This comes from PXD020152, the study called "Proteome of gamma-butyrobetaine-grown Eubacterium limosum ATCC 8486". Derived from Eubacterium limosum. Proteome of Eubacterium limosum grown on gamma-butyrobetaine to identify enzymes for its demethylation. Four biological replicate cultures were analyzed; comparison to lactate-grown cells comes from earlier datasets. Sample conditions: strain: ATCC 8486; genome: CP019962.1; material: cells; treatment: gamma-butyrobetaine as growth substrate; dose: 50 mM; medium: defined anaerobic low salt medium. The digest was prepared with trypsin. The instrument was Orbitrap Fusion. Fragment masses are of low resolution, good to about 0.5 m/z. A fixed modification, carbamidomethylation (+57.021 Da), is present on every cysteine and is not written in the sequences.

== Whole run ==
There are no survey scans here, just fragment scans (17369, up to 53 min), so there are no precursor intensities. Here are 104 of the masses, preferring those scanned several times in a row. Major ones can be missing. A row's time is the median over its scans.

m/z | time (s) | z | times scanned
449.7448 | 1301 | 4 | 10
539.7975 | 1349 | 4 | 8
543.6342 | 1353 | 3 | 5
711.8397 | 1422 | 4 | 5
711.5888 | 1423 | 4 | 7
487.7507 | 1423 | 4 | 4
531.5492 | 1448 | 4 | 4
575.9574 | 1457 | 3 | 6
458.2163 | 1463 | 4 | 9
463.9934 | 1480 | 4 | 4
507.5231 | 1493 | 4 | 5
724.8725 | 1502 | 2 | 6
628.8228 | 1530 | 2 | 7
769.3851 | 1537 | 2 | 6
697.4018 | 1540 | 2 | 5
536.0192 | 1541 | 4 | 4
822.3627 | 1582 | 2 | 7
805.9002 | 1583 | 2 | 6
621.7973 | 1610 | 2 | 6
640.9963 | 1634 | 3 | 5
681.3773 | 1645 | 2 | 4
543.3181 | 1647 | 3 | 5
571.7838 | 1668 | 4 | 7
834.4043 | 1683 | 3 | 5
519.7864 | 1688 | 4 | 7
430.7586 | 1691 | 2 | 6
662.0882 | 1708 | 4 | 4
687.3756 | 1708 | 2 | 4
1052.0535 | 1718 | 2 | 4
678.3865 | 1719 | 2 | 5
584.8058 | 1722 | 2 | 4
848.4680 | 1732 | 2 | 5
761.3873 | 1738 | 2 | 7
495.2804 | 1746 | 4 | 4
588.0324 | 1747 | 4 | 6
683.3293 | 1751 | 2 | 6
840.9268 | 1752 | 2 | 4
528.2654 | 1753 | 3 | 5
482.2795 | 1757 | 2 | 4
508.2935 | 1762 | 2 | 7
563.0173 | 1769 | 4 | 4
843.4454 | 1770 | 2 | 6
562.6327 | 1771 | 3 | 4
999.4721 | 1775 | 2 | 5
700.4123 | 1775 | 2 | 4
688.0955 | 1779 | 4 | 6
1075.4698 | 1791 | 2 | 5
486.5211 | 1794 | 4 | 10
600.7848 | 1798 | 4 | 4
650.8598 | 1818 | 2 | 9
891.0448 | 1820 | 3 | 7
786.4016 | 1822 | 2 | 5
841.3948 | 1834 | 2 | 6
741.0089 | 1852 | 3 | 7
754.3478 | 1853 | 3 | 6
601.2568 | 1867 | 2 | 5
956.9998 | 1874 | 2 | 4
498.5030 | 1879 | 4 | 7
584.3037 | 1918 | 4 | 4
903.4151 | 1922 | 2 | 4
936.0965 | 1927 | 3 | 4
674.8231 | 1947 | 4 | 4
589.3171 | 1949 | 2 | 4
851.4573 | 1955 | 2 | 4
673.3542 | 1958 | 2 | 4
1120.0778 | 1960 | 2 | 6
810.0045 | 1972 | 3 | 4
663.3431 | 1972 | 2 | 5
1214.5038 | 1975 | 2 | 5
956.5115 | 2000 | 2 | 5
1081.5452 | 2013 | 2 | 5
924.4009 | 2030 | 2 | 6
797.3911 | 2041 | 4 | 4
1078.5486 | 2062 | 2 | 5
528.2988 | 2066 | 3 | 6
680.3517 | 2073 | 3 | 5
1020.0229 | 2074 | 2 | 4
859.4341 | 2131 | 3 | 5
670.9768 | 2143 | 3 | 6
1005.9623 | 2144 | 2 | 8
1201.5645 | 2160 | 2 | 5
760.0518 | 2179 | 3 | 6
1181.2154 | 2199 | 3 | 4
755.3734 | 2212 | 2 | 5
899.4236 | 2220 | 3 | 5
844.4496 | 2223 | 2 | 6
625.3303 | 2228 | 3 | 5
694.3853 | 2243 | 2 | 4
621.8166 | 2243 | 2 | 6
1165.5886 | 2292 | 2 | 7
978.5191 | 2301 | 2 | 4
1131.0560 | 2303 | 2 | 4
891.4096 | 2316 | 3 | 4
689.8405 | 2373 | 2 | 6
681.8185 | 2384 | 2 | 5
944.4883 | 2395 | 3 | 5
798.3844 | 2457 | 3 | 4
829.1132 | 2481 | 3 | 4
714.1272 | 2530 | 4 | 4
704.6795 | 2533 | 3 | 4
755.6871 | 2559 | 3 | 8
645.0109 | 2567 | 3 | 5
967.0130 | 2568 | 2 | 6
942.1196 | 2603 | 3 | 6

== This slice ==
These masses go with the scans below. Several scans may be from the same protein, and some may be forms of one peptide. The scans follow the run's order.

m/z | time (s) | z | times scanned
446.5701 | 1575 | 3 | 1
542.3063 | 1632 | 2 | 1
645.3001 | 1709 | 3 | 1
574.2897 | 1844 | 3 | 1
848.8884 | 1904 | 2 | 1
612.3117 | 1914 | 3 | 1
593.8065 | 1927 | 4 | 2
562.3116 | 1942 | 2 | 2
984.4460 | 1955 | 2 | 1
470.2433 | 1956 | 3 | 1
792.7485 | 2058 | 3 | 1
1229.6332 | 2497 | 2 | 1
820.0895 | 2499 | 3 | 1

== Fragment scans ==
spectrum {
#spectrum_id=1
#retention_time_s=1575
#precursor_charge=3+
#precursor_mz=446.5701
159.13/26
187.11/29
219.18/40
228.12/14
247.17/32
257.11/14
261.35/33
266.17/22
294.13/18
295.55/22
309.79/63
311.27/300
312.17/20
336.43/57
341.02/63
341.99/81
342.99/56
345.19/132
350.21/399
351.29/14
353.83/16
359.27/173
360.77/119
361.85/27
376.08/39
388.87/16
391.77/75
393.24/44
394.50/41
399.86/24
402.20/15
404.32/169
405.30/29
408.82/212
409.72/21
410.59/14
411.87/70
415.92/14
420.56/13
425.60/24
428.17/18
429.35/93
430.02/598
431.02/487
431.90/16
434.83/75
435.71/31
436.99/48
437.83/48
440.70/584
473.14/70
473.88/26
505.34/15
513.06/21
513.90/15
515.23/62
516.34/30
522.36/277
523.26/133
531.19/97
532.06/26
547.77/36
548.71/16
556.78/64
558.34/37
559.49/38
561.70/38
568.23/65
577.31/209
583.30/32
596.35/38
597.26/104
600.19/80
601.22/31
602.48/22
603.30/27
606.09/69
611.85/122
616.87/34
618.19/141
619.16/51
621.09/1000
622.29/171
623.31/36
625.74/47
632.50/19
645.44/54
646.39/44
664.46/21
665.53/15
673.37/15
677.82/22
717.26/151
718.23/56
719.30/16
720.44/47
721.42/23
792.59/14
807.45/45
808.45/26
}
Identified fragments: [(440.70, "precursor-H2O(3+)"), (350.21, "b7-H2O(2+)"), (311.27, "y5(2+)"), (522.36, "y4"), (408.82, "b8(2+)"), (359.27, "b7(2+)"), (404.32, "y7(2+)"), (717.26, "b7"), (618.19, "b6"), (360.77, "y6(2+)"), (531.19, "b5"), (600.19, "b6-H2O"), (718.23, "b7 isotope"), (619.16, "b6 isotope"), (720.44, "y6"), (807.45, "y7"), (393.24, "y3"), (603.30, "y5-H2O"), (532.06, "b5 isotope"), (808.45, "y7 isotope"), (721.42, "y6 isotope")]
Putative peptide: KGESESVVEVFK (prob. 99%)
Protein: GMP synthase (glutamine-hydrolyzing) (B2M23_05110, A0AAC9QSR4)

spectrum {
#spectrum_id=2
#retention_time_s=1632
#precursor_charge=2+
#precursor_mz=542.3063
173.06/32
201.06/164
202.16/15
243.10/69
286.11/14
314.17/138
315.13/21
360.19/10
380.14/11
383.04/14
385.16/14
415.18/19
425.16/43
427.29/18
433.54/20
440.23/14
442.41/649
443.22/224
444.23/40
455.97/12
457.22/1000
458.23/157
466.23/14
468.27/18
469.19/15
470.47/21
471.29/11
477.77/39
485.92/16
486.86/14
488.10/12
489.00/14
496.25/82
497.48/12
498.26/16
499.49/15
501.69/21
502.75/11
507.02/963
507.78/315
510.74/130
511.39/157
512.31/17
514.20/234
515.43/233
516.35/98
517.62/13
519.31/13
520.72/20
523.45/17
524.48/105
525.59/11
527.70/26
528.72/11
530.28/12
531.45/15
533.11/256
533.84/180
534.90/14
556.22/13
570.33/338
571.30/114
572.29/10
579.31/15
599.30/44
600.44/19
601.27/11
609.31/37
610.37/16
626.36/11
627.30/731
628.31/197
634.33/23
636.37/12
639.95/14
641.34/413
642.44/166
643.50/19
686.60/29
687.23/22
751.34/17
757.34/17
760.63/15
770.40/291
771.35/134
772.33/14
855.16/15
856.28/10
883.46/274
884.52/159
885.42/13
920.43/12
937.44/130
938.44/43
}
Identified fragments: [(457.22, "y4"), (507.02, "y9(2+)"), (627.30, "b6"), (442.41, "y8(2+)"), (641.34, "y6"), (570.33, "y5"), (770.40, "y7"), (883.46, "y8"), (533.11, "precursor-H2O(2+)"), (514.20, "b5"), (443.22, "b4"), (628.31, "b6 isotope"), (642.44, "y6 isotope"), (201.06, "b2"), (884.52, "y8 isotope"), (458.23, "y4 isotope"), (314.17, "b3"), (771.35, "y7 isotope"), (937.44, "b9"), (571.30, "y5 isotope"), (496.25, "b5-H2O"), (599.30, "a6"), (938.44, "b9 isotope"), (425.16, "b4-H2O"), (444.23, "b4 isotope"), (609.31, "b6-H2O"), (173.06, "a2"), (610.37, "b6-H2O isotope")]
Putative peptide: AELEALPNVK (prob. 99%)
Protein: GMP synthase (glutamine-hydrolyzing) (B2M23_05110, A0AAC9QSR4)

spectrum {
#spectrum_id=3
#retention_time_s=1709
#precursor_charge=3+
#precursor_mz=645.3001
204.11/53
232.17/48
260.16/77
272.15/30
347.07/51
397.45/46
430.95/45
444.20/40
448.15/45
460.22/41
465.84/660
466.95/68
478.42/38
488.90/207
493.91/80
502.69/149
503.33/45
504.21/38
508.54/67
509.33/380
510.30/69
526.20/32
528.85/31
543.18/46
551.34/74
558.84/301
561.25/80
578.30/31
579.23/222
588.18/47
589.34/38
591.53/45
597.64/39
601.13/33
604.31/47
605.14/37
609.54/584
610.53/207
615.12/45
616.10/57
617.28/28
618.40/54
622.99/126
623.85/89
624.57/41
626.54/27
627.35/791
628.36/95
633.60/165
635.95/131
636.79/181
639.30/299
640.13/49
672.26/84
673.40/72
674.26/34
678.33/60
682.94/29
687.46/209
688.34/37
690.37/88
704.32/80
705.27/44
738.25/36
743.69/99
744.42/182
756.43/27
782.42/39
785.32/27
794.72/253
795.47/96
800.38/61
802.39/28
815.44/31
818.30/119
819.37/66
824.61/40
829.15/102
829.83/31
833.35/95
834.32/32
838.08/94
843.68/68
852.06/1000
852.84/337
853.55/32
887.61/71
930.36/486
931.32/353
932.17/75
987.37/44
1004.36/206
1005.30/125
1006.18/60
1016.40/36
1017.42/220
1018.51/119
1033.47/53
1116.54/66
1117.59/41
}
Identified fragments: [(852.06, "y14(2+)"), (465.84, "y8(2+)"), (930.36, "y8"), (931.32, "y8 isotope"), (558.84, "y9(2+)"), (639.30, "precursor-H2O(3+)"), (794.72, "y13(2+)"), (687.46, "y11(2+)"), (1004.36, "b8"), (502.69, "b8(2+)"), (622.99, "y10(2+)"), (1005.30, "b8 isotope"), (818.30, "b7"), (743.69, "y12(2+)"), (833.35, "y7"), (838.08, "b14(2+)"), (690.37, "b6"), (672.26, "b6-H2O"), (561.25, "b5"), (704.32, "y6"), (260.16, "y2"), (887.61, "y15(2+)"), (819.37, "b7 isotope"), (1116.54, "y9"), (800.38, "b7-H2O"), (204.11, "a2"), (347.07, "b3"), (232.17, "b2"), (448.15, "b4"), (705.27, "y6 isotope"), (1117.59, "y9 isotope"), (460.22, "y4"), (834.32, "y7 isotope")]
Putative peptide: CADTLEKWPEDEAELK (prob. 99%)
Protein: GMP synthase (glutamine-hydrolyzing) (B2M23_05110, A0AAC9QSR4)

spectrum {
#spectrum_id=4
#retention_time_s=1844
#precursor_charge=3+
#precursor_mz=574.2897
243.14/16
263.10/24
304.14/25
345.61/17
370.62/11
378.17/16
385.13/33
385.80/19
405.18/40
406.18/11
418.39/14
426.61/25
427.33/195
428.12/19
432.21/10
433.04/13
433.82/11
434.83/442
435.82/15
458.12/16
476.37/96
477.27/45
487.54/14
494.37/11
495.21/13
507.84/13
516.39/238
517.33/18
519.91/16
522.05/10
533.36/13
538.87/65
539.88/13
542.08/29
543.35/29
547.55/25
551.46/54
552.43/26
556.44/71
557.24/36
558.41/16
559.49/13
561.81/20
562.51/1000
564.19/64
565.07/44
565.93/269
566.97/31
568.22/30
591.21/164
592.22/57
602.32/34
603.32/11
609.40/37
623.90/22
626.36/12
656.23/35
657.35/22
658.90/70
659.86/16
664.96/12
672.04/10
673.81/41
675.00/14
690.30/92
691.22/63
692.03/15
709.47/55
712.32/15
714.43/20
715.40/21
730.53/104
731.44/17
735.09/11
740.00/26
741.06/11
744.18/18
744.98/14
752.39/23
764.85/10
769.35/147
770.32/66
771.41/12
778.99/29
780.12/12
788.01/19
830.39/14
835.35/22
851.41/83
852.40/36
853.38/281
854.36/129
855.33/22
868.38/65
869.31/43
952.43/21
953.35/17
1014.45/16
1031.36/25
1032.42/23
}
Identified fragments: [(434.83, "b8(2+)"), (853.38, "y7"), (565.93, "b10(2+)"), (516.39, "b9(2+)"), (427.33, "y7(2+)"), (591.21, "y5"), (769.35, "b7"), (854.36, "y7 isotope"), (476.37, "y4 or y8(2+)"), (690.30, "y6"), (851.41, "b8-NH3"), (658.90, "b12(2+)"), (770.32, "b7 isotope"), (868.38, "b8"), (592.22, "y5 isotope"), (709.47, "b13(2+)"), (869.31, "b8 isotope"), (405.18, "y3"), (852.40, "b8-NH3 isotope"), (656.23, "b6"), (385.13, "b7(2+)"), (740.00, "y13(2+)"), (304.14, "y2"), (835.35, "y7-H2O"), (952.43, "y8"), (406.18, "y3 isotope")]
Putative peptide: NQLDANLVYVDATER (prob. 99%)
Protein: GMP synthase (glutamine-hydrolyzing) (B2M23_05110, A0AAC9QSR4)

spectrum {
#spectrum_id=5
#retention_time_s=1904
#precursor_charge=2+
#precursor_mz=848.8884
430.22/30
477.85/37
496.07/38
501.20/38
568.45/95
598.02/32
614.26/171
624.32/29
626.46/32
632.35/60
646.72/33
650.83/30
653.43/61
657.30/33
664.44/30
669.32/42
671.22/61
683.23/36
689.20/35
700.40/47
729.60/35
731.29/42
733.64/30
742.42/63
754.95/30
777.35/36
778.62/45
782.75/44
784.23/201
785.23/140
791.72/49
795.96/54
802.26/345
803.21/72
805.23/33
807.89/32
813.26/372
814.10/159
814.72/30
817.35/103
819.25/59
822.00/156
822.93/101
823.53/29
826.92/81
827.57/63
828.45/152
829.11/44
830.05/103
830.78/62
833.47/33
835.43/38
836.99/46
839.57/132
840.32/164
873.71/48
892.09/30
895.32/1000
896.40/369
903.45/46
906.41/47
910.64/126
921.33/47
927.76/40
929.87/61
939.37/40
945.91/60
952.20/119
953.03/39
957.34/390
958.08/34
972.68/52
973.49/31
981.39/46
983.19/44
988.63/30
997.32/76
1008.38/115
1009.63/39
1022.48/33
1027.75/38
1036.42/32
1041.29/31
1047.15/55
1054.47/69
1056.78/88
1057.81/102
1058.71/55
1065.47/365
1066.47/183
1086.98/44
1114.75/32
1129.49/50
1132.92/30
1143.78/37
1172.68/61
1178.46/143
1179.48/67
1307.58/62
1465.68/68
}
Identified fragments: [(895.32, "y7"), (813.26, "y14(2+)"), (896.40, "y7 isotope"), (1065.47, "y9"), (802.26, "b8"), (784.23, "b8-H2O"), (1066.47, "y9 isotope"), (614.26, "b6-H2O"), (1178.46, "y10"), (839.57, "precursor-H2O(2+)"), (1008.38, "y8"), (803.21, "b8 isotope"), (1465.68, "y13"), (1179.48, "y10 isotope"), (1307.58, "y11"), (671.22, "b7-H2O"), (1129.49, "b11"), (683.23, "y5"), (689.20, "b7")]
Putative peptide: ACGTELGLPDDMVYR (prob. 99%)
Protein: GMP synthase (glutamine-hydrolyzing) (B2M23_05110, A0AAC9QSR4)

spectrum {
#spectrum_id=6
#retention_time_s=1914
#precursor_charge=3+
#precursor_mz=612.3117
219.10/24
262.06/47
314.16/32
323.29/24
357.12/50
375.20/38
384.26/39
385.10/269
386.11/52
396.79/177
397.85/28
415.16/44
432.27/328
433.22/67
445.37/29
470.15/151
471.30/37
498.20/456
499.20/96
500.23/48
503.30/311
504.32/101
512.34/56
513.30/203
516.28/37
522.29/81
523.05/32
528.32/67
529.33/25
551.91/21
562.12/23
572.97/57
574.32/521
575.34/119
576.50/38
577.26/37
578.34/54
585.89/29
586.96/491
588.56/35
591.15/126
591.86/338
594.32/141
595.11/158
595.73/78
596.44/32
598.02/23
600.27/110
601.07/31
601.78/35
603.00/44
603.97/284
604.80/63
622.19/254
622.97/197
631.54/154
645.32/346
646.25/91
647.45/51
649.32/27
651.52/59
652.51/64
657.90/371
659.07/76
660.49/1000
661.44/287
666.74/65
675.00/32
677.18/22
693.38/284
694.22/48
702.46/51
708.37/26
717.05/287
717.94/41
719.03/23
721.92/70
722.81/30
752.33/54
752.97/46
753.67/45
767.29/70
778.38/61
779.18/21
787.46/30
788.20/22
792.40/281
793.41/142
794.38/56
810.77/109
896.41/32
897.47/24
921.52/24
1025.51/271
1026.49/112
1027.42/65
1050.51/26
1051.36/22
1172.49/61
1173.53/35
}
Identified fragments: [(660.49, "y12(2+)"), (574.32, "y6"), (586.96, "b10-H2O(2+)"), (498.20, "b5-H2O"), (657.90, "b12-H2O(2+)"), (645.32, "y7"), (432.27, "y4"), (503.30, "y5"), (717.05, "y13(2+)"), (603.97, "y11(2+)"), (693.38, "b13-H2O(2+)"), (792.40, "y8"), (1025.51, "b9-H2O"), (385.10, "b4-H2O"), (513.30, "b9-H2O(2+)"), (396.79, "y8(2+)"), (631.54, "b11(2+)"), (793.41, "y8 isotope"), (575.34, "y6 isotope"), (1026.49, "b9-H2O isotope"), (504.32, "y5 isotope"), (499.20, "b5-H2O isotope"), (646.25, "y7 isotope"), (522.29, "b9(2+)"), (433.22, "y4 isotope"), (386.11, "b4-H2O isotope"), (702.46, "b13(2+)"), (262.06, "y2"), (375.20, "y3"), (516.28, "b5"), (896.41, "b8-H2O"), (787.46, "b15(2+)"), (1050.51, "y10"), (921.52, "y9"), (1051.36, "y10 isotope")]
Putative peptide: ESDAILREEFAAAGLDK (prob. 99%)
Protein: GMP synthase (glutamine-hydrolyzing) (B2M23_05110, A0AAC9QSR4)

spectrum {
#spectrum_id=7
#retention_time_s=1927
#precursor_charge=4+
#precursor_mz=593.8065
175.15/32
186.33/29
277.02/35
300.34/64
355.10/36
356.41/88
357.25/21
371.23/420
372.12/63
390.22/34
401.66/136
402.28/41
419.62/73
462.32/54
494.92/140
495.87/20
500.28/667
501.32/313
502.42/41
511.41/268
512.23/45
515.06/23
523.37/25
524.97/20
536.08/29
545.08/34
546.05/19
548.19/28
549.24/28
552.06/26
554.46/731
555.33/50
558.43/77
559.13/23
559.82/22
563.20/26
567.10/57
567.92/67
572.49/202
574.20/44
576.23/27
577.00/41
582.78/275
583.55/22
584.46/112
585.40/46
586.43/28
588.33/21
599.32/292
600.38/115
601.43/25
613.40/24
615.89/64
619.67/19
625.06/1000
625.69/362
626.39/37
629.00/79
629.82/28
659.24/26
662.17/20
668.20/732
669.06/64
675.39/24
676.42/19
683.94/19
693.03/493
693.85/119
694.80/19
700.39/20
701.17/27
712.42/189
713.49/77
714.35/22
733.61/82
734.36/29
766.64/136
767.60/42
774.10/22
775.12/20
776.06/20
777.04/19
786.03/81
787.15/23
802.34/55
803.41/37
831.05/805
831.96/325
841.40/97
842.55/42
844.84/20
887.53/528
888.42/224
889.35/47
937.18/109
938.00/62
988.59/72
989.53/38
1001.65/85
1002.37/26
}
Identified fragments: [(625.06, "b17(3+)"), (831.05, "b15(2+)"), (668.20, "b18(3+)"), (554.46, "b15(3+)"), (500.28, "y4"), (887.53, "b16(2+)"), (693.03, "b13(2+)"), (371.23, "y3"), (599.32, "y5"), (511.41, "b14(3+)"), (572.49, "b11(2+)"), (712.42, "y6"), (494.92, "y8(2+)"), (766.64, "b14(2+)"), (401.66, "b8(2+)"), (600.38, "y5 isotope"), (937.18, "b17(2+)"), (841.40, "y7"), (1001.65, "b18(2+)"), (733.61, "b20(3+)"), (786.03, "y13(2+)"), (713.49, "y6 isotope"), (988.59, "y8"), (372.12, "y3 isotope"), (802.34, "b8"), (989.53, "y8 isotope"), (803.41, "b8 isotope"), (175.15, "y1")]
Putative peptide: SHHNVGGLPEDLQFELVEPVR (prob. 99%)
Protein: GMP synthase (glutamine-hydrolyzing) (B2M23_05110, A0AAC9QSR4)

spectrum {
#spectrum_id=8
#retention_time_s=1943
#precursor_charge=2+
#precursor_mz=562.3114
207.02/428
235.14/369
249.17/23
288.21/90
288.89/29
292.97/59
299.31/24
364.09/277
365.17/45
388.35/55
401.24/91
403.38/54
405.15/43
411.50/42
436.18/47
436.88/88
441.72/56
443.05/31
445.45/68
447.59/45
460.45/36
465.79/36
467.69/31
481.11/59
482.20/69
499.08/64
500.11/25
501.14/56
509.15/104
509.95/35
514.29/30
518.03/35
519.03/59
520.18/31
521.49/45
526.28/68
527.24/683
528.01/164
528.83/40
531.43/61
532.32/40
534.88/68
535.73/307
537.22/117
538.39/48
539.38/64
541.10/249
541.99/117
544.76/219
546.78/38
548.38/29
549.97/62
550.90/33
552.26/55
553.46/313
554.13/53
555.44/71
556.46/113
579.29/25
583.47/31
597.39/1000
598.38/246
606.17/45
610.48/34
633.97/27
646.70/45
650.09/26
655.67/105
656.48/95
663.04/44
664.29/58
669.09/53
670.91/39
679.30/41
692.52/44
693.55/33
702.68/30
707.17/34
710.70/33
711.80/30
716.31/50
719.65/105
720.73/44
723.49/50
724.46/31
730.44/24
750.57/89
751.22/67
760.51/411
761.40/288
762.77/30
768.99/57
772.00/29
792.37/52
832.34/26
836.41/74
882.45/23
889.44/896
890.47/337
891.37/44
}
Identified fragments: [(597.39, "y5"), (889.44, "y7"), (527.24, "b4"), (207.02, "a2"), (760.51, "y6"), (235.14, "b2"), (890.47, "y7 isotope"), (553.46, "precursor-H2O(2+)"), (364.09, "b3"), (598.38, "y5 isotope"), (509.15, "b4-H2O"), (401.24, "y3"), (288.21, "y2"), (836.41, "b7"), (365.17, "b3 isotope")]
Putative peptide: SFEYPVILR (prob. 99%)
Protein: GMP synthase (glutamine-hydrolyzing) (B2M23_05110, A0AAC9QSR4)

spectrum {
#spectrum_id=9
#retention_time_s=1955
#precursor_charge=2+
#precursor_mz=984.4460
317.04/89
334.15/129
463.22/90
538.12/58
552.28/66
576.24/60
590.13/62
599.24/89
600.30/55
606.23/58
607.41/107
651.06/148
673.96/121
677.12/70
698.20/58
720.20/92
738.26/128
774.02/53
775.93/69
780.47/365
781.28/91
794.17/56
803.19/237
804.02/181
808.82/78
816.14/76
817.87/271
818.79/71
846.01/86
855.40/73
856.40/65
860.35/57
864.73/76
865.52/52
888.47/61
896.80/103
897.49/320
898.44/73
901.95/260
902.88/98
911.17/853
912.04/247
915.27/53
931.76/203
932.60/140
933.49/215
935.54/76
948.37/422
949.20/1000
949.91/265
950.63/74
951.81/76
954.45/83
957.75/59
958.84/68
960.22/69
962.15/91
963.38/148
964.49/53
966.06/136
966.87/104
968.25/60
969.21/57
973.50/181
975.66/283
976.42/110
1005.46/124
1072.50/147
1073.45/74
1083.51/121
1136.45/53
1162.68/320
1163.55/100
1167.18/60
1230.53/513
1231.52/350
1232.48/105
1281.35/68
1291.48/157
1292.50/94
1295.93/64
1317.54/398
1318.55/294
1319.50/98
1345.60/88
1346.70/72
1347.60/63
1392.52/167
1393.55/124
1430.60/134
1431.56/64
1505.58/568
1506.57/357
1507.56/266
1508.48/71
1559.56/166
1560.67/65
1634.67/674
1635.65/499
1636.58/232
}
Identified fragments: [(911.17, "b15(2+)"), (1634.67, "b14"), (1505.58, "b13"), (1230.53, "y10"), (1635.65, "b14 isotope"), (1317.54, "y11"), (1506.57, "b13 isotope"), (1231.52, "y10 isotope"), (1318.55, "y11 isotope"), (975.66, "precursor-H2O(2+)"), (817.87, "b14(2+)"), (1392.52, "b12"), (1291.48, "b11"), (963.38, "b8"), (651.06, "b5"), (1430.60, "y12"), (334.15, "y2"), (738.26, "b6"), (1393.55, "b12 isotope"), (1005.46, "y8"), (1292.50, "b11 isotope"), (720.20, "b6-H2O"), (463.22, "y3"), (846.01, "y14-H2O(2+)"), (677.12, "y5"), (1431.56, "y12 isotope"), (576.24, "y4"), (538.12, "b4"), (964.49, "b8 isotope")]
Putative peptide: VCYDLSPKPCATIEWE (prob. 99%)
Protein: GMP synthase (glutamine-hydrolyzing) (B2M23_05110, A0AAC9QSR4)

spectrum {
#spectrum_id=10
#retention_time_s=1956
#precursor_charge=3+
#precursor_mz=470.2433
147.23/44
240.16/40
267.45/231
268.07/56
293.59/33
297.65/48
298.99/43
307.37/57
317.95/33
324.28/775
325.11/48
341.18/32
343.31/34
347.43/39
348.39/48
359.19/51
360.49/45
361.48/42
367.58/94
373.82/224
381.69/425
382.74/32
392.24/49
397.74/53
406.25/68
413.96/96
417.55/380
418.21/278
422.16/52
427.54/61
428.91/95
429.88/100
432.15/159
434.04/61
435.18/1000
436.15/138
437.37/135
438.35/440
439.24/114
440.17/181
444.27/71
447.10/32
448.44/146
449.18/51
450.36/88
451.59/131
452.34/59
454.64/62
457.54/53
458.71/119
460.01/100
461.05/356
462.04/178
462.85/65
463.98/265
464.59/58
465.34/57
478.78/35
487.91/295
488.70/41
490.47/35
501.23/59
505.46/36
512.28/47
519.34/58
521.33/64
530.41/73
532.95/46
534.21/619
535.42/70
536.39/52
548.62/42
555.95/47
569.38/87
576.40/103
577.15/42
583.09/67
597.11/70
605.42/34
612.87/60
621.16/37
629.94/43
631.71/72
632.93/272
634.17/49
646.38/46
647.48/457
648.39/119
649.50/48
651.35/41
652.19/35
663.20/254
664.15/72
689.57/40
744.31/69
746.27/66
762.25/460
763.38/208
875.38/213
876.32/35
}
Identified fragments: [(435.18, "y3"), (324.28, "y5(2+)"), (534.21, "y4"), (762.25, "b7"), (647.48, "y5"), (438.35, "b8(2+)"), (381.69, "b7(2+)"), (487.91, "b9(2+)"), (418.21, "y3-NH3"), (632.93, "y10(2+)"), (663.20, "b6"), (373.82, "y6(2+)"), (875.38, "b8"), (763.38, "b7 isotope"), (436.15, "y3 isotope"), (648.39, "y5 isotope"), (576.40, "y9(2+)"), (664.15, "b6 isotope"), (746.27, "y6"), (876.32, "b8 isotope")]
Putative peptide: GSLEEFVLVQCK (prob. 99%)
Protein: GMP synthase (glutamine-hydrolyzing) (B2M23_05110, A0AAC9QSR4)

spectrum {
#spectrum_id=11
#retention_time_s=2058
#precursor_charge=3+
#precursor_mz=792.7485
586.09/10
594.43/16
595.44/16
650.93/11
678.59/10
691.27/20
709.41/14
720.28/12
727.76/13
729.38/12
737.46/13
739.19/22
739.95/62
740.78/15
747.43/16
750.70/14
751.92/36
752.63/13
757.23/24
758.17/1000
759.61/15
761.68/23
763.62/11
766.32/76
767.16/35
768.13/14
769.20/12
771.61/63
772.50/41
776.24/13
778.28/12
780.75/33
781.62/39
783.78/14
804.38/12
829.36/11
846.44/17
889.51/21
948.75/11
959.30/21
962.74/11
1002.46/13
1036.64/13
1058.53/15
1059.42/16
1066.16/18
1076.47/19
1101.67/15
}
Identified fragments: no ion series assigned
Putative peptide: MKQDMIVILDLGNTENTTLAR (prob. 90%)
Protein: GMP synthase (glutamine-hydrolyzing) (B2M23_05110, A0AAC9QSR4)

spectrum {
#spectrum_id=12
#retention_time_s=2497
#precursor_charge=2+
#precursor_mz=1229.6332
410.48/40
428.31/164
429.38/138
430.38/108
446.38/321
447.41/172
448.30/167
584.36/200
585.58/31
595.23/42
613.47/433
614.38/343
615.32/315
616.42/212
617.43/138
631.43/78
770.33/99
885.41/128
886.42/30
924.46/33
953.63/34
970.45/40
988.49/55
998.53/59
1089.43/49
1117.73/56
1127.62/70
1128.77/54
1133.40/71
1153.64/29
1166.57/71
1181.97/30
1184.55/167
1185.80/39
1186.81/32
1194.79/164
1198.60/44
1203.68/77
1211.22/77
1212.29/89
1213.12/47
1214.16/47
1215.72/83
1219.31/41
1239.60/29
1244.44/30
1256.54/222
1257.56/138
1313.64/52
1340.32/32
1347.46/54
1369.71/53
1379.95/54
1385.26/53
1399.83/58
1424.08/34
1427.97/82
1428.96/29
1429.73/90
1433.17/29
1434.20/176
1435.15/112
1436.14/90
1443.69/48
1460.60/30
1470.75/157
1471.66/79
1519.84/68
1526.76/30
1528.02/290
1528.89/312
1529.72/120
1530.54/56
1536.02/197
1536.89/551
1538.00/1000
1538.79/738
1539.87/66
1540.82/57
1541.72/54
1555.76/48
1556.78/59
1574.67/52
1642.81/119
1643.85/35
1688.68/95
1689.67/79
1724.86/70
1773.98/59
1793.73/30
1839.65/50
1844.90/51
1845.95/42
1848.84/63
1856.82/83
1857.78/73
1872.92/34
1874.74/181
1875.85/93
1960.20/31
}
Identified fragments: [(1256.54, "y10"), (584.36, "y5"), (1874.74, "b17"), (1184.55, "b12-H2O"), (1470.75, "y12"), (1257.56, "y10 isotope"), (885.41, "y7"), (1642.81, "y14"), (770.33, "y6"), (1688.68, "b16"), (1875.85, "b17 isotope"), (1856.82, "b17-H2O"), (1471.66, "y12 isotope"), (1689.67, "b16 isotope"), (1127.62, "y9"), (1773.98, "y15"), (1556.78, "b15-NH3"), (998.53, "y8"), (988.49, "b10"), (1128.77, "y9 isotope"), (1369.71, "y11"), (1313.64, "b13-H2O"), (1844.90, "y16"), (1089.43, "b11"), (1555.76, "b15-H2O"), (1443.69, "b14-NH3"), (1845.95, "y16 isotope"), (970.45, "b10-H2O"), (1643.85, "y14 isotope"), (1460.60, "b14"), (886.42, "y7 isotope"), (1239.60, "y10-NH3")]
Putative peptide: AINTVDAMTATIEEIDWPVLQK (prob. 99%)
Protein: GMP synthase (glutamine-hydrolyzing) (B2M23_05110, A0AAC9QSR4)

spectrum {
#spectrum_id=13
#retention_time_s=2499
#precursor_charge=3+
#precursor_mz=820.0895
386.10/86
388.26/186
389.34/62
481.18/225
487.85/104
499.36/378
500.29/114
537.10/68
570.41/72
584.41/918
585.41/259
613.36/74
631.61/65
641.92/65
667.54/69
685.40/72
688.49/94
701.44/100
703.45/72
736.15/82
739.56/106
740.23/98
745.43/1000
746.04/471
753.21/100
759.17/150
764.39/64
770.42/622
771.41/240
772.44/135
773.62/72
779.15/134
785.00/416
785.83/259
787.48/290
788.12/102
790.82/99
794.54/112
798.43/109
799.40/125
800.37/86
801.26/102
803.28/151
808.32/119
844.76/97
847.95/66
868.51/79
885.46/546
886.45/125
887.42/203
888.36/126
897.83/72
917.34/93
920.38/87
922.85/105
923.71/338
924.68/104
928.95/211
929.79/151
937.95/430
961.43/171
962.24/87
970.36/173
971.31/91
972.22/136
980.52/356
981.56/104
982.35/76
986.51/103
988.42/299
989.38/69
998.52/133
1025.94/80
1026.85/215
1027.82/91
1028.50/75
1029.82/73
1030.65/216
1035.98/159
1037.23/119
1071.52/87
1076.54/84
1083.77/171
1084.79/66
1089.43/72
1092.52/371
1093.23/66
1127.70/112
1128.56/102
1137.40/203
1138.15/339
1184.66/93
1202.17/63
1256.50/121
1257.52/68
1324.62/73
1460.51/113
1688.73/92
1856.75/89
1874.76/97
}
The same neutral mass as scan 12, in a different charge state and at about the same time. Shared peaks include that scan's b16, b17, y5, y6, y7, y8, y9 and y10.
Identified fragments: [(584.41, "y5"), (770.42, "y6"), (885.46, "y7"), (937.95, "b17(2+)"), (499.36, "b5"), (1092.52, "b20(2+)"), (980.52, "y17(2+)"), (988.42, "b10"), (787.48, "b15(2+)"), (585.41, "y5 isotope"), (481.18, "b5-H2O"), (928.95, "b17-H2O(2+)"), (887.42, "y15(2+)"), (388.26, "y3"), (970.36, "b10-H2O"), (1083.77, "b20-H2O(2+)"), (1035.98, "b19(2+)"), (998.52, "y8"), (799.40, "b8-NH3"), (886.45, "y7 isotope"), (1256.50, "y10"), (500.29, "b5 isotope"), (1127.70, "y9"), (798.43, "b8-H2O"), (922.85, "y16(2+)"), (986.51, "b18(2+)"), (1874.76, "b17"), (844.76, "b16(2+)"), (917.34, "b9"), (1688.73, "b16"), (971.31, "b10-H2O isotope"), (1071.52, "b11-H2O or y19-H2O(2+)"), (736.15, "y12(2+)"), (868.51, "y7-NH3"), (1089.43, "b11"), (989.38, "b10 isotope"), (1257.52, "y10 isotope"), (389.34, "y3 isotope")]
Putative peptide: AINTVDAMTATIEEIDWPVLQK (prob. 99%)
Protein: GMP synthase (glutamine-hydrolyzing) (B2M23_05110, A0AAC9QSR4)

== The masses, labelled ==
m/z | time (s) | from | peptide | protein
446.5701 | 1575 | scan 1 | KGESESVVEVFK | GMP synthase (glutamine-hydrolyzing) (A0AAC9QSR4)
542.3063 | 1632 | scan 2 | AELEALPNVK | GMP synthase (glutamine-hydrolyzing) (A0AAC9QSR4)
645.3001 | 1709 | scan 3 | CADTLEKWPEDEAELK | GMP synthase (glutamine-hydrolyzing) (A0AAC9QSR4)
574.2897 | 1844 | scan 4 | NQLDANLVYVDATER | GMP synthase (glutamine-hydrolyzing) (A0AAC9QSR4)
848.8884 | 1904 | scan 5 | ACGTELGLPDDMVYR | GMP synthase (glutamine-hydrolyzing) (A0AAC9QSR4)
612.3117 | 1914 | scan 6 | ESDAILREEFAAAGLDK | GMP synthase (glutamine-hydrolyzing) (A0AAC9QSR4)
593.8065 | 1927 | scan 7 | SHHNVGGLPEDLQFELVEPVR | GMP synthase (glutamine-hydrolyzing) (A0AAC9QSR4)
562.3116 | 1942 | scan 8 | SFEYPVILR | GMP synthase (glutamine-hydrolyzing) (A0AAC9QSR4)
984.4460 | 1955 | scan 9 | VCYDLSPKPCATIEWE | GMP synthase (glutamine-hydrolyzing) (A0AAC9QSR4)
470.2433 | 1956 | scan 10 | GSLEEFVLVQCK | GMP synthase (glutamine-hydrolyzing) (A0AAC9QSR4)
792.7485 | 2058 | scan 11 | MKQDMIVILDLGNTENTTLAR | GMP synthase (glutamine-hydrolyzing) (A0AAC9QSR4)
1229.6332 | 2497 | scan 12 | AINTVDAMTATIEEIDWPVLQK | GMP synthase (glutamine-hydrolyzing) (A0AAC9QSR4)
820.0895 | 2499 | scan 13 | AINTVDAMTATIEEIDWPVLQK | GMP synthase (glutamine-hydrolyzing) (A0AAC9QSR4)

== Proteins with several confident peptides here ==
- Scans 1, 2, 3, 4, 5, 6, 7, 8, 9, 10, 11, 12 and 13: 12 peptides of GMP synthase (glutamine-hydrolyzing) (B2M23_05110, A0AAC9QSR4). These scans cover residues 1-21, 40-49, 89-116, 180-206, 267-287, 296-310, 336-352, 375-405 and 420-435 of its 435 residues.